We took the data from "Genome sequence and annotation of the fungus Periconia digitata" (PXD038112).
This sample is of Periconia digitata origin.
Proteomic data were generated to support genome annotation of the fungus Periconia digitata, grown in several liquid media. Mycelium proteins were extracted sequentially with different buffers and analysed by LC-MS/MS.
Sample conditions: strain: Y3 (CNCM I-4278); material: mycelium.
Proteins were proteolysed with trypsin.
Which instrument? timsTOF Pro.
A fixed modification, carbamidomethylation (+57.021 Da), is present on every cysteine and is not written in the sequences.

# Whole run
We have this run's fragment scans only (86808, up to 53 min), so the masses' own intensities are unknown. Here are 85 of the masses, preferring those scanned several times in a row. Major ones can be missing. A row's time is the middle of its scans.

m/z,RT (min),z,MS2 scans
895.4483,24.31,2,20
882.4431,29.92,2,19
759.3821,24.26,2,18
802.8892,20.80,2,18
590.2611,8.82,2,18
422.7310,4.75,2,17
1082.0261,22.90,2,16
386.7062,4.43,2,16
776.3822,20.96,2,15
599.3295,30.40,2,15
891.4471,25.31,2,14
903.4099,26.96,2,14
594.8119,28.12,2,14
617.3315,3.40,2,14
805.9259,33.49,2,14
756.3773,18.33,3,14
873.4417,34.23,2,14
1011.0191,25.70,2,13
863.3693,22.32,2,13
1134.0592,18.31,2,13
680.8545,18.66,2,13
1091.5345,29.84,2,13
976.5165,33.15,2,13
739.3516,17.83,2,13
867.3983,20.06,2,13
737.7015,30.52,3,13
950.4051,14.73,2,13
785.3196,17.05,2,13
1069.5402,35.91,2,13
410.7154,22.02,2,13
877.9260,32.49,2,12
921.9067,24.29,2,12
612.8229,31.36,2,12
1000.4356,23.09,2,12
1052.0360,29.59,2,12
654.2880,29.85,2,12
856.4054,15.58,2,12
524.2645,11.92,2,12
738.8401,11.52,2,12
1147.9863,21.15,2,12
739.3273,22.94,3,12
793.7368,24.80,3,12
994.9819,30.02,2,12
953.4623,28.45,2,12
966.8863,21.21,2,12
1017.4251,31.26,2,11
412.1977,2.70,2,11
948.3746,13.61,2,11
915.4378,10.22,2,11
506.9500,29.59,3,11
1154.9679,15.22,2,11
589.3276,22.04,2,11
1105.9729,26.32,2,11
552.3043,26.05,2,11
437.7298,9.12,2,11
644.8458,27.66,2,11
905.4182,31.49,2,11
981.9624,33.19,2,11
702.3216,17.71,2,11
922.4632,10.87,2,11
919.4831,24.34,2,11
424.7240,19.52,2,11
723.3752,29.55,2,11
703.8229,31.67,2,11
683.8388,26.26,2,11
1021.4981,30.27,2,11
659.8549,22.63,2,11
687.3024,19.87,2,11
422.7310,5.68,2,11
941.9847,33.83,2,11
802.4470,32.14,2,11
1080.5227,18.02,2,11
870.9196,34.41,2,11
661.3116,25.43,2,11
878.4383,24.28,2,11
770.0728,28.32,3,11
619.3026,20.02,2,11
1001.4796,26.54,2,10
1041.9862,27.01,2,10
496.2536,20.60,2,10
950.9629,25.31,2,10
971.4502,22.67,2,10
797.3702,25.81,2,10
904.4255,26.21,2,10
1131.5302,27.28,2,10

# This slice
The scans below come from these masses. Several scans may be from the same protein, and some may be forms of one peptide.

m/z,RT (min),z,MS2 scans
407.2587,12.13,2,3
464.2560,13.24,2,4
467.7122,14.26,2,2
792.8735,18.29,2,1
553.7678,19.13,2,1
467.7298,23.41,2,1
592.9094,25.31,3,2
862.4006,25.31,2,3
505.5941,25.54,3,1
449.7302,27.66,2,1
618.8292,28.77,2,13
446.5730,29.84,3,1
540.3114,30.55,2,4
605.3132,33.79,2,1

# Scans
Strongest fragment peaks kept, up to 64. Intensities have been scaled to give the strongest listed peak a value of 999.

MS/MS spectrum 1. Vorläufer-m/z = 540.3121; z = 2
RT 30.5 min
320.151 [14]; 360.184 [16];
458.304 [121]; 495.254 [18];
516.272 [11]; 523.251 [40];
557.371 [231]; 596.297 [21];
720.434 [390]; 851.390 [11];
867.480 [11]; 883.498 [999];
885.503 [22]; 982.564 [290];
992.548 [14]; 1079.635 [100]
Assignment: PVYYVGILR
Probability correct: 0.99
Source protein: Uncharacterized protein (PDIGIT_LOCUS13697, A0A9W4XQG9)
Assigned peaks: 458.304 is y4+; 557.371 is y5+ +V; 720.434 is y6+ +Y; 883.498 is y7+ +Y; 982.564 is y8+ +V; 523.251 is b4+; 495.254 is a4+

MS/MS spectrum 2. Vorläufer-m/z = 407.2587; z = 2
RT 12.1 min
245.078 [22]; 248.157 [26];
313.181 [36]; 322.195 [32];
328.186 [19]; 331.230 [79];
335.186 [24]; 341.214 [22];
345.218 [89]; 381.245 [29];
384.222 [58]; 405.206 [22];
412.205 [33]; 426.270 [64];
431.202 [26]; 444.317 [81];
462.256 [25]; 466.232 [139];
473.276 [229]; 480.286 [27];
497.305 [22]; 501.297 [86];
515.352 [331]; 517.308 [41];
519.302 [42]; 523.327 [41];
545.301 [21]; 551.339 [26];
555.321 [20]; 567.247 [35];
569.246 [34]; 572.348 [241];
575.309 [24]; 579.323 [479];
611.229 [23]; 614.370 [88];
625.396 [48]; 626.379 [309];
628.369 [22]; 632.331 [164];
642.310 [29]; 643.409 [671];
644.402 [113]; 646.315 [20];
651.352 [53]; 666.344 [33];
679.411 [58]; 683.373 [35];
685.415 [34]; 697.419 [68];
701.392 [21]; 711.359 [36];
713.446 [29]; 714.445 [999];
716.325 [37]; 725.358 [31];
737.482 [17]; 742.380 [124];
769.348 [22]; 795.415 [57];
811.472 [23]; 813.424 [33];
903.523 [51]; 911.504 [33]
Assignment: VAQAILAK
Probability correct: 0.99
Source protein: Uncharacterized protein (PDIGIT_LOCUS13697, A0A9W4XQG9)
Assigned peaks: 331.230 is y3+ +LAK; 444.317 is y4+ +I; 515.352 is y5+ +A; 643.409 is y6+ +Q; 714.445 is y7+ +A; 626.379 is y6-NH3+; 697.419 is y7-NH3+; 384.222 is int. AQAI; 426.270 is int. QAIL

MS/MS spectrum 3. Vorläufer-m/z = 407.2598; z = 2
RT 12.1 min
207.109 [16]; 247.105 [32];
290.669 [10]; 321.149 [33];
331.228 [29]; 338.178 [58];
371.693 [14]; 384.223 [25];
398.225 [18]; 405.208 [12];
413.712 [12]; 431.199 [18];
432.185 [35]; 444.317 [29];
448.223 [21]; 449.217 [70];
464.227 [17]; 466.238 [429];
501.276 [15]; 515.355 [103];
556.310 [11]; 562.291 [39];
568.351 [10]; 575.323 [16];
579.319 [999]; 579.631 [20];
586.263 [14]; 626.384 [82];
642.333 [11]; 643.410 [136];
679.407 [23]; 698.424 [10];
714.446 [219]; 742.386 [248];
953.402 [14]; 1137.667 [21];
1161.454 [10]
Same precursor as scan 2 and at about the same time. Shared peaks include that scan's y3+, y4+, y5+, y6+ and y7+.
Assignment: VAQAILAK
Probability correct: 0.99
Source protein: Uncharacterized protein (PDIGIT_LOCUS13697, A0A9W4XQG9)
Assigned peaks: 331.228 is y3+ +LAK; 444.317 is y4+ +I; 515.355 is y5+ +A; 643.410 is y6+ +Q; 714.446 is y7+ +A; 626.384 is y6-NH3+; 384.223 is int. AQAI

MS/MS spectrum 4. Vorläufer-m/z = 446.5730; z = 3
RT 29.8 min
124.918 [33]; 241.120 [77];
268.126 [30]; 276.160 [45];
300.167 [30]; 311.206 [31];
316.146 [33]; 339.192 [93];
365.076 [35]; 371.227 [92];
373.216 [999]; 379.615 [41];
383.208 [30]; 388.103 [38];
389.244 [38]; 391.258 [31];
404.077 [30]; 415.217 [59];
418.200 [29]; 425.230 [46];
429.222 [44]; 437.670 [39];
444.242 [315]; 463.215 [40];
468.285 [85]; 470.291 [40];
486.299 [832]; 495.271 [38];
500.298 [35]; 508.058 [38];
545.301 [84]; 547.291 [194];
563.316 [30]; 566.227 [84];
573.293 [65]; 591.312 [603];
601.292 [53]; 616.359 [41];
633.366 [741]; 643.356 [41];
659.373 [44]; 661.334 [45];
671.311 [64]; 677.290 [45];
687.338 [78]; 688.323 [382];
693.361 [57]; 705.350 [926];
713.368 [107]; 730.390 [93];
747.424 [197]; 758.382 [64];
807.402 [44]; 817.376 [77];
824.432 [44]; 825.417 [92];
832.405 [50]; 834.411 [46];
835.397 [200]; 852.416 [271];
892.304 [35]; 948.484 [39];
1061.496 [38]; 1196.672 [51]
Assignment: KLDSFNFLTRP
Probability correct: 0.99
Source protein: Uncharacterized protein (PDIGIT_LOCUS13697, A0A9W4XQG9)
Assigned peaks: 373.216 is y3+ +TRP; 486.299 is y4+ +L; 633.366 is y5+ +F; 444.242 is b4+; 591.312 is b5+ +F; 705.350 is b6+ +N; 852.416 is b7+ +F; 468.285 is y4-H2O+; 573.293 is b5-H2O+; 687.338 is b6-H2O+; 688.323 is b6-NH3+; 834.411 is b7-H2O+; 835.397 is b7-NH3+; 418.200 is b7-NH3++; 563.316 is a5+; 316.146 is int. LDS; 463.215 is int. LDSF

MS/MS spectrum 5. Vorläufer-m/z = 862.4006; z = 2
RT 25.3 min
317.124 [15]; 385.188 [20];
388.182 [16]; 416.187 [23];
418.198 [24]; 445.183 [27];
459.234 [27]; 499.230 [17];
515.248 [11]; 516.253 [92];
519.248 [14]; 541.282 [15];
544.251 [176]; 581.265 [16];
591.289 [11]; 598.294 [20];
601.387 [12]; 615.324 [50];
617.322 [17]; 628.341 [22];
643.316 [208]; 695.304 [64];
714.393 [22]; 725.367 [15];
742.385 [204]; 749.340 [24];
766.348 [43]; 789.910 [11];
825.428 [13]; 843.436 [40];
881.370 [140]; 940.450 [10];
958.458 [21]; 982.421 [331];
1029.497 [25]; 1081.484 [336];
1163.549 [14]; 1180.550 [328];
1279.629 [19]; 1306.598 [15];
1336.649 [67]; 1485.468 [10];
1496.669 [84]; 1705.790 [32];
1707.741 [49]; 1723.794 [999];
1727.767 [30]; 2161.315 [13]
Assignment: GGICGVVVTDANYNER
Probability correct: 0.99
Source protein: Uncharacterized protein (PDIGIT_LOCUS13697, A0A9W4XQG9)
Assigned peaks: 418.198 is y3+ +NER; 581.265 is y4+ +Y; 695.304 is y5+ +N; 766.348 is y6+ +A; 881.370 is y7+ +D; 982.421 is y8+ +T; 1081.484 is y9+ +V; 1180.550 is y10+ +V; 1279.629 is y11+ +V; 1336.649 is y12+ +G; 1496.669 is y13+ +C; 445.183 is b5+; 544.251 is b6+ +V; 643.316 is b7+ +V; 742.385 is b8+ +V; 843.436 is b9+ +T; 958.458 is b10+ +D; 1029.497 is b11+ +A; 1306.598 is b13+ +NY; 825.428 is b9-H2O+; 940.450 is b10-H2O+; 516.253 is a6+; 615.324 is a7+; 714.393 is a8+; 1723.794 is p+; 317.124 is int. CGV

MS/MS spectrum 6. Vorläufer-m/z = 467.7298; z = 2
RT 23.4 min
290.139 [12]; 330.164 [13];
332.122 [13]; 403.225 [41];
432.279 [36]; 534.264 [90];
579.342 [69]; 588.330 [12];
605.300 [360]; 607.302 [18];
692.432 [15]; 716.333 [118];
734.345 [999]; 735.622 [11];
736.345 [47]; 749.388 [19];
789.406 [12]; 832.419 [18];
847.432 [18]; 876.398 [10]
Assignment: SIEAMLDR
Probability correct: 0.99
Source protein: Uncharacterized protein (PDIGIT_LOCUS13697, A0A9W4XQG9)
Assigned peaks: 290.139 is y2+ +DR; 403.225 is y3+ +L; 534.264 is y4+ +M; 605.300 is y5+ +A; 734.345 is y6+ +E; 847.432 is y7+ +I; 330.164 is b3+ +SIE; 716.333 is y6-H2O+; 332.122 is int. EAM

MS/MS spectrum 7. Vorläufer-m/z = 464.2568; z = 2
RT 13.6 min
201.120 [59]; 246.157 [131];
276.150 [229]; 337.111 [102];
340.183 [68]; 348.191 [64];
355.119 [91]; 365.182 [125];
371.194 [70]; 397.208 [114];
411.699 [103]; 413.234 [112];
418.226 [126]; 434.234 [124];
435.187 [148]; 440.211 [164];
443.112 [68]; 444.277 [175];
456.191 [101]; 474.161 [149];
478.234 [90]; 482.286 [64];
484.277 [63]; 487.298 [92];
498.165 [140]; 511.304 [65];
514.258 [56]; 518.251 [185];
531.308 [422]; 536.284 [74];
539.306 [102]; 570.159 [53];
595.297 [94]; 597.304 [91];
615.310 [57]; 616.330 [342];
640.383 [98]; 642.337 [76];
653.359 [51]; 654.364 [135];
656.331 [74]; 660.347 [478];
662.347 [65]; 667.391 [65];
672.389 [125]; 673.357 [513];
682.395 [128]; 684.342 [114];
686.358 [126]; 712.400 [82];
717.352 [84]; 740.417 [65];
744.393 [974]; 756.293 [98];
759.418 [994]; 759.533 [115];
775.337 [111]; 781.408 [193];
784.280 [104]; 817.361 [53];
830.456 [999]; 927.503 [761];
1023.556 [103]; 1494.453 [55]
Assignment: PAVELAAEK
Probability correct: 0.99
Source protein: Uncharacterized protein (PDIGIT_LOCUS13697, A0A9W4XQG9)
Assigned peaks: 276.150 is y2+ +EK; 418.226 is y4+ +AA; 531.308 is y5+ +L; 660.347 is y6+ +E; 759.418 is y7+ +V; 830.456 is y8+ +A; 397.208 is b4+; 781.408 is b8+; 642.337 is y6-H2O+; 927.503 is p+; 413.234 is int. AVEL

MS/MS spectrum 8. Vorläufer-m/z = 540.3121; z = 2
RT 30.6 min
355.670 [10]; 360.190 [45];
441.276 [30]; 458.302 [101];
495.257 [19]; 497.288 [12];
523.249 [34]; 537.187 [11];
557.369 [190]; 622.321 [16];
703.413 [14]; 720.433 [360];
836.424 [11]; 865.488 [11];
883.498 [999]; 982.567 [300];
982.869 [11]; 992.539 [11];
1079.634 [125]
Same precursor as scan 1 and at about the same time. The peaks in common include scan 1's b4+, y4+, y5+, y6+, y7+ and y8+.
Assignment: PVYYVGILR
Probability correct: 0.99
Source protein: Uncharacterized protein (PDIGIT_LOCUS13697, A0A9W4XQG9)
Assigned peaks: 458.302 is y4+; 557.369 is y5+ +V; 720.433 is y6+ +Y; 883.498 is y7+ +Y; 982.567 is y8+ +V; 360.190 is b3+ +PVY; 523.249 is b4+ +Y; 622.321 is b5+ +V; 441.276 is y4-NH3+; 703.413 is y6-NH3+; 495.257 is a4+

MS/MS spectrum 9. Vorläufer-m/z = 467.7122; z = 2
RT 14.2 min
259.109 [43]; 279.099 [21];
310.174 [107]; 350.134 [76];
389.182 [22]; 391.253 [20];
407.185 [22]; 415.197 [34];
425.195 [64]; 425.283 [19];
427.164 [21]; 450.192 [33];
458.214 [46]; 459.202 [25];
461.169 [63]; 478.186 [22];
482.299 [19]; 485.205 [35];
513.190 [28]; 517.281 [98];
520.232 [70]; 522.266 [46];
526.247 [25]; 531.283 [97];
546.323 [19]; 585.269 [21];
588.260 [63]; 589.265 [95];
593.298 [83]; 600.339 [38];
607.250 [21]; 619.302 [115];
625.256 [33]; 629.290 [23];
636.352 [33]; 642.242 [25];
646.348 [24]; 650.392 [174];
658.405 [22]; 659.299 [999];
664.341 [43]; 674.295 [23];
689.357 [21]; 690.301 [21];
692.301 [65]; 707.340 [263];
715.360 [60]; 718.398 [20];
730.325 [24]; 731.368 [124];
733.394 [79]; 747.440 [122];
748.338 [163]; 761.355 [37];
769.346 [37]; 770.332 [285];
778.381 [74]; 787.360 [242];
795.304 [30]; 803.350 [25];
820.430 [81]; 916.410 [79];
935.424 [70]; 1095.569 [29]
Assignment: FQAYDYK
Probability correct: 0.95
Source protein: Uncharacterized protein (PDIGIT_LOCUS13697, A0A9W4XQG9)
Assigned peaks: 310.174 is y2+ +YK; 425.195 is y3+ +D; 588.260 is y4+ +Y; 659.299 is y5+ +A; 787.360 is y6+ +Q; 625.256 is b5+; 407.185 is y3-H2O+; 769.346 is y6-H2O+; 770.332 is y6-NH3+; 259.109 is b2-NH3+; 607.250 is b5-H2O+; 459.202 is p-NH3++; 350.134 is int. AYD; 478.186 is int. QAYD; 513.190 is int. AYDY
Probably mixed in: WEVETDR, charge 2, m/z 467.71; its peaks: 415.197 is b3+; 520.232 is y4+; 619.302 is y5+; 748.338 is y6+

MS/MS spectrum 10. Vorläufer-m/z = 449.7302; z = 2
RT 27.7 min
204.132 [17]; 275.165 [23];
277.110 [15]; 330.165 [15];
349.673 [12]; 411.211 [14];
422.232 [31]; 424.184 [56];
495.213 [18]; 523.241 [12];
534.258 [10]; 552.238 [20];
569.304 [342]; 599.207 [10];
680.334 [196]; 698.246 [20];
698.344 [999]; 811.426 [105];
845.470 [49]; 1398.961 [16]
Assignment: SLEFFAGK
Probability correct: 0.99
Source protein: Uncharacterized protein (PDIGIT_LOCUS13697, A0A9W4XQG9)
Assigned peaks: 204.132 is y2+ +GK; 275.165 is y3+ +A; 422.232 is y4+ +F; 569.304 is y5+ +F; 698.344 is y6+ +E; 349.673 is y6++; 811.426 is y7+ +L; 330.165 is b3+ +SLE; 680.334 is y6-H2O+; 424.184 is int. EFF

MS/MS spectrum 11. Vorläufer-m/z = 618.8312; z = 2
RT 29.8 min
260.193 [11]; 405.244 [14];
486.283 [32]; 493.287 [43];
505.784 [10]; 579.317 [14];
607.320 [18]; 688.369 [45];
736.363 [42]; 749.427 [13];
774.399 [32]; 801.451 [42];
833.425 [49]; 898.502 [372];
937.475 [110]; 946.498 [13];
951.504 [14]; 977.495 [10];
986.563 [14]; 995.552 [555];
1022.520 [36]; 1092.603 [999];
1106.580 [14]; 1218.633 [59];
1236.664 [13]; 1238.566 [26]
Assignment: GSPPPLAMPELK
Probability correct: 0.99
Source protein: Uncharacterized protein (PDIGIT_LOCUS13697, A0A9W4XQG9)
Assigned peaks: 260.193 is y2+ +LK; 486.283 is y4+ +PE; 688.369 is y6+ +AM; 801.451 is y7+ +L; 898.502 is y8+ +P; 995.552 is y9+ +P; 1092.603 is y10+ +P; 1236.664 is p+; 405.244 is int. PPPL; 607.320 is int. PPPLAM

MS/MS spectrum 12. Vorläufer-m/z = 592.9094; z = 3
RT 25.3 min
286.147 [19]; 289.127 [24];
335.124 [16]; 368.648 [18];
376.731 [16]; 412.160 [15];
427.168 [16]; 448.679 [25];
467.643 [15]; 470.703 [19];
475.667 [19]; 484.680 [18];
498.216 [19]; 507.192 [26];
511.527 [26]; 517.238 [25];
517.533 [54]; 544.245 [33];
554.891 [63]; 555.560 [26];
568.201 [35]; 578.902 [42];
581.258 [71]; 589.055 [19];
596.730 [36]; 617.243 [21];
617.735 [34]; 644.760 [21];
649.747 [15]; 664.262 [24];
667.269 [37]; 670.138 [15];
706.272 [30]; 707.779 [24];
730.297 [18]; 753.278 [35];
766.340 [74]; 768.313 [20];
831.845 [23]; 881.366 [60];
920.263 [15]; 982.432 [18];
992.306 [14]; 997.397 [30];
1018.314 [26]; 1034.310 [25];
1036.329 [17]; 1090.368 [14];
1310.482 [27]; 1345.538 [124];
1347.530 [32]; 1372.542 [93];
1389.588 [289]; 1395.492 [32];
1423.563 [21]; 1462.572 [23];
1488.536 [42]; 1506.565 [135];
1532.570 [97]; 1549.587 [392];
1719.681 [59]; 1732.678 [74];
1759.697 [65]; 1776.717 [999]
Against scan 5, this peptide measures about 52.92 Da heavier. Shared peaks include that scan's b6+, y4+ and y6+. Moved by the same mass: scan 5's y12+ to 1389.588, y13+ to 1549.587.
Assignment: GGICGVVVTDANYNER and an iron(III) ion in place of three protons (+52.911 Da), position not fixed by the fragments
Probability correct: 0.90
Source protein: Uncharacterized protein (PDIGIT_LOCUS13697, A0A9W4XQG9)
Assigned peaks: 581.258 is y4+; 766.340 is y6+ +AN; 467.643 is y7++ +D[Cation:Fe]; 617.243 is y10++ +VVT; 1389.588 is y12+ +GV; 1549.587 is y13+ +C; 831.845 is y14++ +I; 554.891 is y14+++; 1719.681 is y15+ +G; 544.245 is b6+; 286.147 is y2-H2O+; 1018.314 is y8-NH3+; 1372.542 is y12-NH3+; 1532.570 is y13-NH3+; 427.168 is b5-H2O+

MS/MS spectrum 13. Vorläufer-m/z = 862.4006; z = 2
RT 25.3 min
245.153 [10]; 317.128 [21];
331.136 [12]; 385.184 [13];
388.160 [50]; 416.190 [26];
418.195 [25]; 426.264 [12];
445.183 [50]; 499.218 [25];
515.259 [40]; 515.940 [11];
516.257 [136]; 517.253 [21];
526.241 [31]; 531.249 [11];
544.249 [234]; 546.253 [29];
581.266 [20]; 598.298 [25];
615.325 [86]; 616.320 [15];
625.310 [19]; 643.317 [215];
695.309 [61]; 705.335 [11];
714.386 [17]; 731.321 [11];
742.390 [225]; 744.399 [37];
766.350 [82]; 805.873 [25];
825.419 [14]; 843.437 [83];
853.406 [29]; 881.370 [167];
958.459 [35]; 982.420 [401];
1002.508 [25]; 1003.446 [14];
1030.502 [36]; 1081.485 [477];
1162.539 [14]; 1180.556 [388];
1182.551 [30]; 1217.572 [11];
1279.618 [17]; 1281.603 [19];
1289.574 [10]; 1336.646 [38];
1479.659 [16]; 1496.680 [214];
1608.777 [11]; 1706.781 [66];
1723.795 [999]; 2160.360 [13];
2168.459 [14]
Same precursor as scan 5 and at about the same time. Shared peaks include scan 5's y6+, y7+, y8+, y9+, y10+, y11+, y12+ and y13+.
Assignment: GGICGVVVTDANYNER
Probability correct: 0.99
Source protein: Uncharacterized protein (PDIGIT_LOCUS13697, A0A9W4XQG9)
Assigned peaks: 581.266 is y4+; 695.309 is y5+ +N; 766.350 is y6+ +A; 881.370 is y7+ +D; 982.420 is y8+ +T; 1081.485 is y9+ +V; 1180.556 is y10+ +V; 1279.618 is y11+ +V; 1336.646 is y12+ +G; 1496.680 is y13+ +C; 388.160 is b4+; 445.183 is b5+ +G; 544.249 is b6+ +V; 643.317 is b7+ +V; 742.390 is b8+ +V; 843.437 is b9+ +T; 958.459 is b10+ +D; 1162.539 is y10-H2O+; 1479.659 is y13-NH3+; 526.241 is b6-H2O+; 625.310 is b7-H2O+; 825.419 is b9-H2O+; 1289.574 is b13-NH3+; 516.257 is a6+; 615.325 is a7+; 853.406 is p-H2O++; 1723.795 is p+; 317.128 is int. CGV

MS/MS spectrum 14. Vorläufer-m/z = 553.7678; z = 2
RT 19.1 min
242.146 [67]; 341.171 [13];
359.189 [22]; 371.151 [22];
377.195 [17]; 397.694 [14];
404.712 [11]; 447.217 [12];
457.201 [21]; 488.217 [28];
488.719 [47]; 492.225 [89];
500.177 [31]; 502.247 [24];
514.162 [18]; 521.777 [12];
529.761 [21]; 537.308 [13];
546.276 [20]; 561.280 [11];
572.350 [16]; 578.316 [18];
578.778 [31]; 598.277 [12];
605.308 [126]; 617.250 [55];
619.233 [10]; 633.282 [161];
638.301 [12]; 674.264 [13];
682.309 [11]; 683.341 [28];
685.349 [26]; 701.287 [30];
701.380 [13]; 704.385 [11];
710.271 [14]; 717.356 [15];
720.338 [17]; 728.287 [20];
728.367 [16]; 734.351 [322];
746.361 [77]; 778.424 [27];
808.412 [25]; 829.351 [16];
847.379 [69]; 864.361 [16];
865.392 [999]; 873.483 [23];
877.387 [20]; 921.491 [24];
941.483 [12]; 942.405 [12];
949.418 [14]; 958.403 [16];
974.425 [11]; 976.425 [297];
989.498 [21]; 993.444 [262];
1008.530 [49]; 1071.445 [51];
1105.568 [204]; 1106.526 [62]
Assignment: IQMELDETK
Probability correct: 0.99
Source protein: Uncharacterized protein (PDIGIT_LOCUS13697, A0A9W4XQG9)
Assigned peaks: 377.195 is y3+ +ETK; 492.225 is y4+ +D; 605.308 is y5+ +L; 734.351 is y6+ +E; 865.392 is y7+ +M; 993.444 is y8+ +Q; 242.146 is b2+ +IQ; 359.189 is y3-H2O+; 847.379 is y7-H2O+; 976.425 is y8-NH3+; 488.217 is y8-H2O++; 488.719 is y8-NH3++; 598.277 is b5-NH3+; 942.405 is b8-H2O+; 1106.526 is p+

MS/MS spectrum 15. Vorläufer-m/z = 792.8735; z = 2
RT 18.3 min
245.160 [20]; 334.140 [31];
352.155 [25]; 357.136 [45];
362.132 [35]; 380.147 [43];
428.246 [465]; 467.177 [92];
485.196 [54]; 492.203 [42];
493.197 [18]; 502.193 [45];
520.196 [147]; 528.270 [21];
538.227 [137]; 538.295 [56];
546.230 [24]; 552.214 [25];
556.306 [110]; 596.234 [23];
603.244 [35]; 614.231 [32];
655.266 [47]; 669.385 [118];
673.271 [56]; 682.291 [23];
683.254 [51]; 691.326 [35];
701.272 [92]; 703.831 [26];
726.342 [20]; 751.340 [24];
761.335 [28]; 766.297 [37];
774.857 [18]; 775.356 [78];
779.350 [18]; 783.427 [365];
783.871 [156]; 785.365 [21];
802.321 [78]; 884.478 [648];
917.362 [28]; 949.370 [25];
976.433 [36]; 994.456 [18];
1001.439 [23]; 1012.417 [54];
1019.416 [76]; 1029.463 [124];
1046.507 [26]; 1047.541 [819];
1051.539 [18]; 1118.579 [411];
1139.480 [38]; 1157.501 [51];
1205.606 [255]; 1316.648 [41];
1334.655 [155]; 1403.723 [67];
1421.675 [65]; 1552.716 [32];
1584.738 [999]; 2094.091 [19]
Assignment: YSESAYTNLQPSPK
Probability correct: 0.99
Source protein: Uncharacterized protein (PDIGIT_LOCUS13697, A0A9W4XQG9)
Assigned peaks: 428.246 is y4+; 556.306 is y5+ +Q; 669.385 is y6+ +L; 783.427 is y7+ +N; 884.478 is y8+ +T; 1047.541 is y9+ +Y; 1118.579 is y10+ +A; 1205.606 is y11+ +S; 1334.655 is y12+ +E; 1421.675 is y13+ +S; 380.147 is b3+ +YSE; 467.177 is b4+ +S; 701.272 is b6+ +AY; 802.321 is b7+ +T; 1029.463 is b9+ +NL; 1157.501 is b10+ +Q; 538.295 is y5-H2O+; 1316.648 is y12-H2O+; 362.132 is b3-H2O+; 520.196 is b5-H2O+; 683.254 is b6-H2O+; 1012.417 is b9-NH3+; 1139.480 is b10-H2O+; 352.155 is a3+; 783.871 is p-H2O++; 1584.738 is p+

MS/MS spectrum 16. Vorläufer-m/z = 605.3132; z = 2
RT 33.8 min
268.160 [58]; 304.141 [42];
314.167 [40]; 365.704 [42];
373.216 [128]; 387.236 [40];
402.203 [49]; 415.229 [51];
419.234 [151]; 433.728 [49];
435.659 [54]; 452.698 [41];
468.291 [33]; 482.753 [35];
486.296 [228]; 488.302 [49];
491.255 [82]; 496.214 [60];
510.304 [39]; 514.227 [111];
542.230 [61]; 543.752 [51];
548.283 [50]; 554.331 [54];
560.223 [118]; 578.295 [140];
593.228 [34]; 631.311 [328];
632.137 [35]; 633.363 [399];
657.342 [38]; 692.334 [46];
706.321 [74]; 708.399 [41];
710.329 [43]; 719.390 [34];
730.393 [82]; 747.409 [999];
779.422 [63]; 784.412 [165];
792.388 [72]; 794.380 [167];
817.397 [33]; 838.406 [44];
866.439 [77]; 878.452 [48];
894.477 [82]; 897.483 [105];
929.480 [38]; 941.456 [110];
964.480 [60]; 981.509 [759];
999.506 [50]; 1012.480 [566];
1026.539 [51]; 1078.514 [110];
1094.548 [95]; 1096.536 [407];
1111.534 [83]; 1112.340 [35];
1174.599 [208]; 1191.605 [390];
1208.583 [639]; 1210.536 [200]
Against scan 4, the neutral mass is about 128.09 Da lighter. Shared peaks include that scan's y3+, y4+ and y5+.
Assignment: LDSFNFLTRP
Probability correct: 0.99
Source protein: Uncharacterized protein (PDIGIT_LOCUS13697, A0A9W4XQG9)
Assigned peaks: 373.216 is y3+ +TRP; 486.296 is y4+ +L; 633.363 is y5+ +F; 747.409 is y6+ +N; 894.477 is y7+ +F; 981.509 is y8+ +S; 491.255 is y8++; 1096.536 is y9+ +D; 1094.548 is b9+; 468.291 is y4-H2O+; 730.393 is y6-NH3+; 964.480 is y8-NH3+; 482.753 is y8-NH3++; 1078.514 is y9-H2O+; 560.223 is b5-NH3+; 706.321 is b6-H2O+; 496.214 is int. SFNF

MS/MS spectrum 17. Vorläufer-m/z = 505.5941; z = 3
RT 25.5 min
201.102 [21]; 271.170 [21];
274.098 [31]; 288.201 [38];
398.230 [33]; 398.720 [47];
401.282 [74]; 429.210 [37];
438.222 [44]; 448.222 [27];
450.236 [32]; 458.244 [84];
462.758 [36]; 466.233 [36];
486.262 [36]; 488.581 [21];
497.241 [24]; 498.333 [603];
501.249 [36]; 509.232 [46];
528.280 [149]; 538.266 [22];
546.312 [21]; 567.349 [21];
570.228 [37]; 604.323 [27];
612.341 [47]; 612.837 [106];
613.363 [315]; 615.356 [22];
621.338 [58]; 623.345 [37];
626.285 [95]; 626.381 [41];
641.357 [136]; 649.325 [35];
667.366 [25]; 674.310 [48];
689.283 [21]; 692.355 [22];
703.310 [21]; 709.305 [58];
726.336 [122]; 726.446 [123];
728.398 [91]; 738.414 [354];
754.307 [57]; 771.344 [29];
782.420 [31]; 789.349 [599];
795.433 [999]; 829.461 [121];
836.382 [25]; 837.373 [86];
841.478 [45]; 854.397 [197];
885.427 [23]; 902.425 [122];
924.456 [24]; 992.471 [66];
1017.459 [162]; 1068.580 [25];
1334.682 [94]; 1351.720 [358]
Assignment: YQRPEDIDPILR
Probability correct: 0.99
Source protein: Uncharacterized protein (PDIGIT_LOCUS13697, A0A9W4XQG9)
Assigned peaks: 288.201 is y2+ +LR; 401.282 is y3+ +I; 498.333 is y4+ +P; 613.363 is y5+ +D; 726.446 is y6+ +I; 841.478 is y7+ +D; 612.341 is y10++ +RPE; 1351.720 is y11+ +Q; 448.222 is b3+ +YQR; 674.310 is b5+ +PE; 789.349 is b6+ +D; 902.425 is b7+ +I; 1017.459 is b8+ +D; 509.232 is b8++; 271.170 is y2-NH3+; 1334.682 is y11-NH3+; 667.366 is y11-H2O++; 771.344 is b6-H2O+
Probably mixed in: SEGPLAFYK, charge 2, m/z 506.26; its peaks: 528.280 is y4+; 641.357 is y5+; 738.414 is y6+; 795.433 is y7+

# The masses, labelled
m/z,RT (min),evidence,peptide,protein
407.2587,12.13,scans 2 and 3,VAQAILAK,Uncharacterized protein (A0A9W4XQG9)
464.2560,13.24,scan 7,PAVELAAEK,Uncharacterized protein (A0A9W4XQG9)
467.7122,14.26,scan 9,FQAYDYK,Uncharacterized protein (A0A9W4XQG9)
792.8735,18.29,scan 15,YSESAYTNLQPSPK,Uncharacterized protein (A0A9W4XQG9)
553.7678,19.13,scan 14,IQMELDETK,Uncharacterized protein (A0A9W4XQG9)
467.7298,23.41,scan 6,SIEAMLDR,Uncharacterized protein (A0A9W4XQG9)
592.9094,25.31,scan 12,"GGICGVVVTDANYNER plus an iron(III) ion in place of three protons (+52.911 Da), site not determined",Uncharacterized protein (A0A9W4XQG9)
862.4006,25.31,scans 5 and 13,GGICGVVVTDANYNER,Uncharacterized protein (A0A9W4XQG9)
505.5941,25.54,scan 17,YQRPEDIDPILR,Uncharacterized protein (A0A9W4XQG9)
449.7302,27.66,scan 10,SLEFFAGK,Uncharacterized protein (A0A9W4XQG9)
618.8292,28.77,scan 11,GSPPPLAMPELK,Uncharacterized protein (A0A9W4XQG9)
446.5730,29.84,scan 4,KLDSFNFLTRP,Uncharacterized protein (A0A9W4XQG9)
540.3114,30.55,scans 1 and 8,PVYYVGILR,Uncharacterized protein (A0A9W4XQG9)
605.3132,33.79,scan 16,LDSFNFLTRP,Uncharacterized protein (A0A9W4XQG9)

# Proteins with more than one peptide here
- Scans 1, 2, 3, 4, 5, 6, 7, 8, 9, 10, 11, 12, 13, 14, 15, 16 and 17: 13 peptides of Uncharacterized protein (PDIGIT_LOCUS13697, A0A9W4XQG9). These scans cover residues 2-10, 15-34, 72-136, 142-162 and 168-175 of its 210 residues.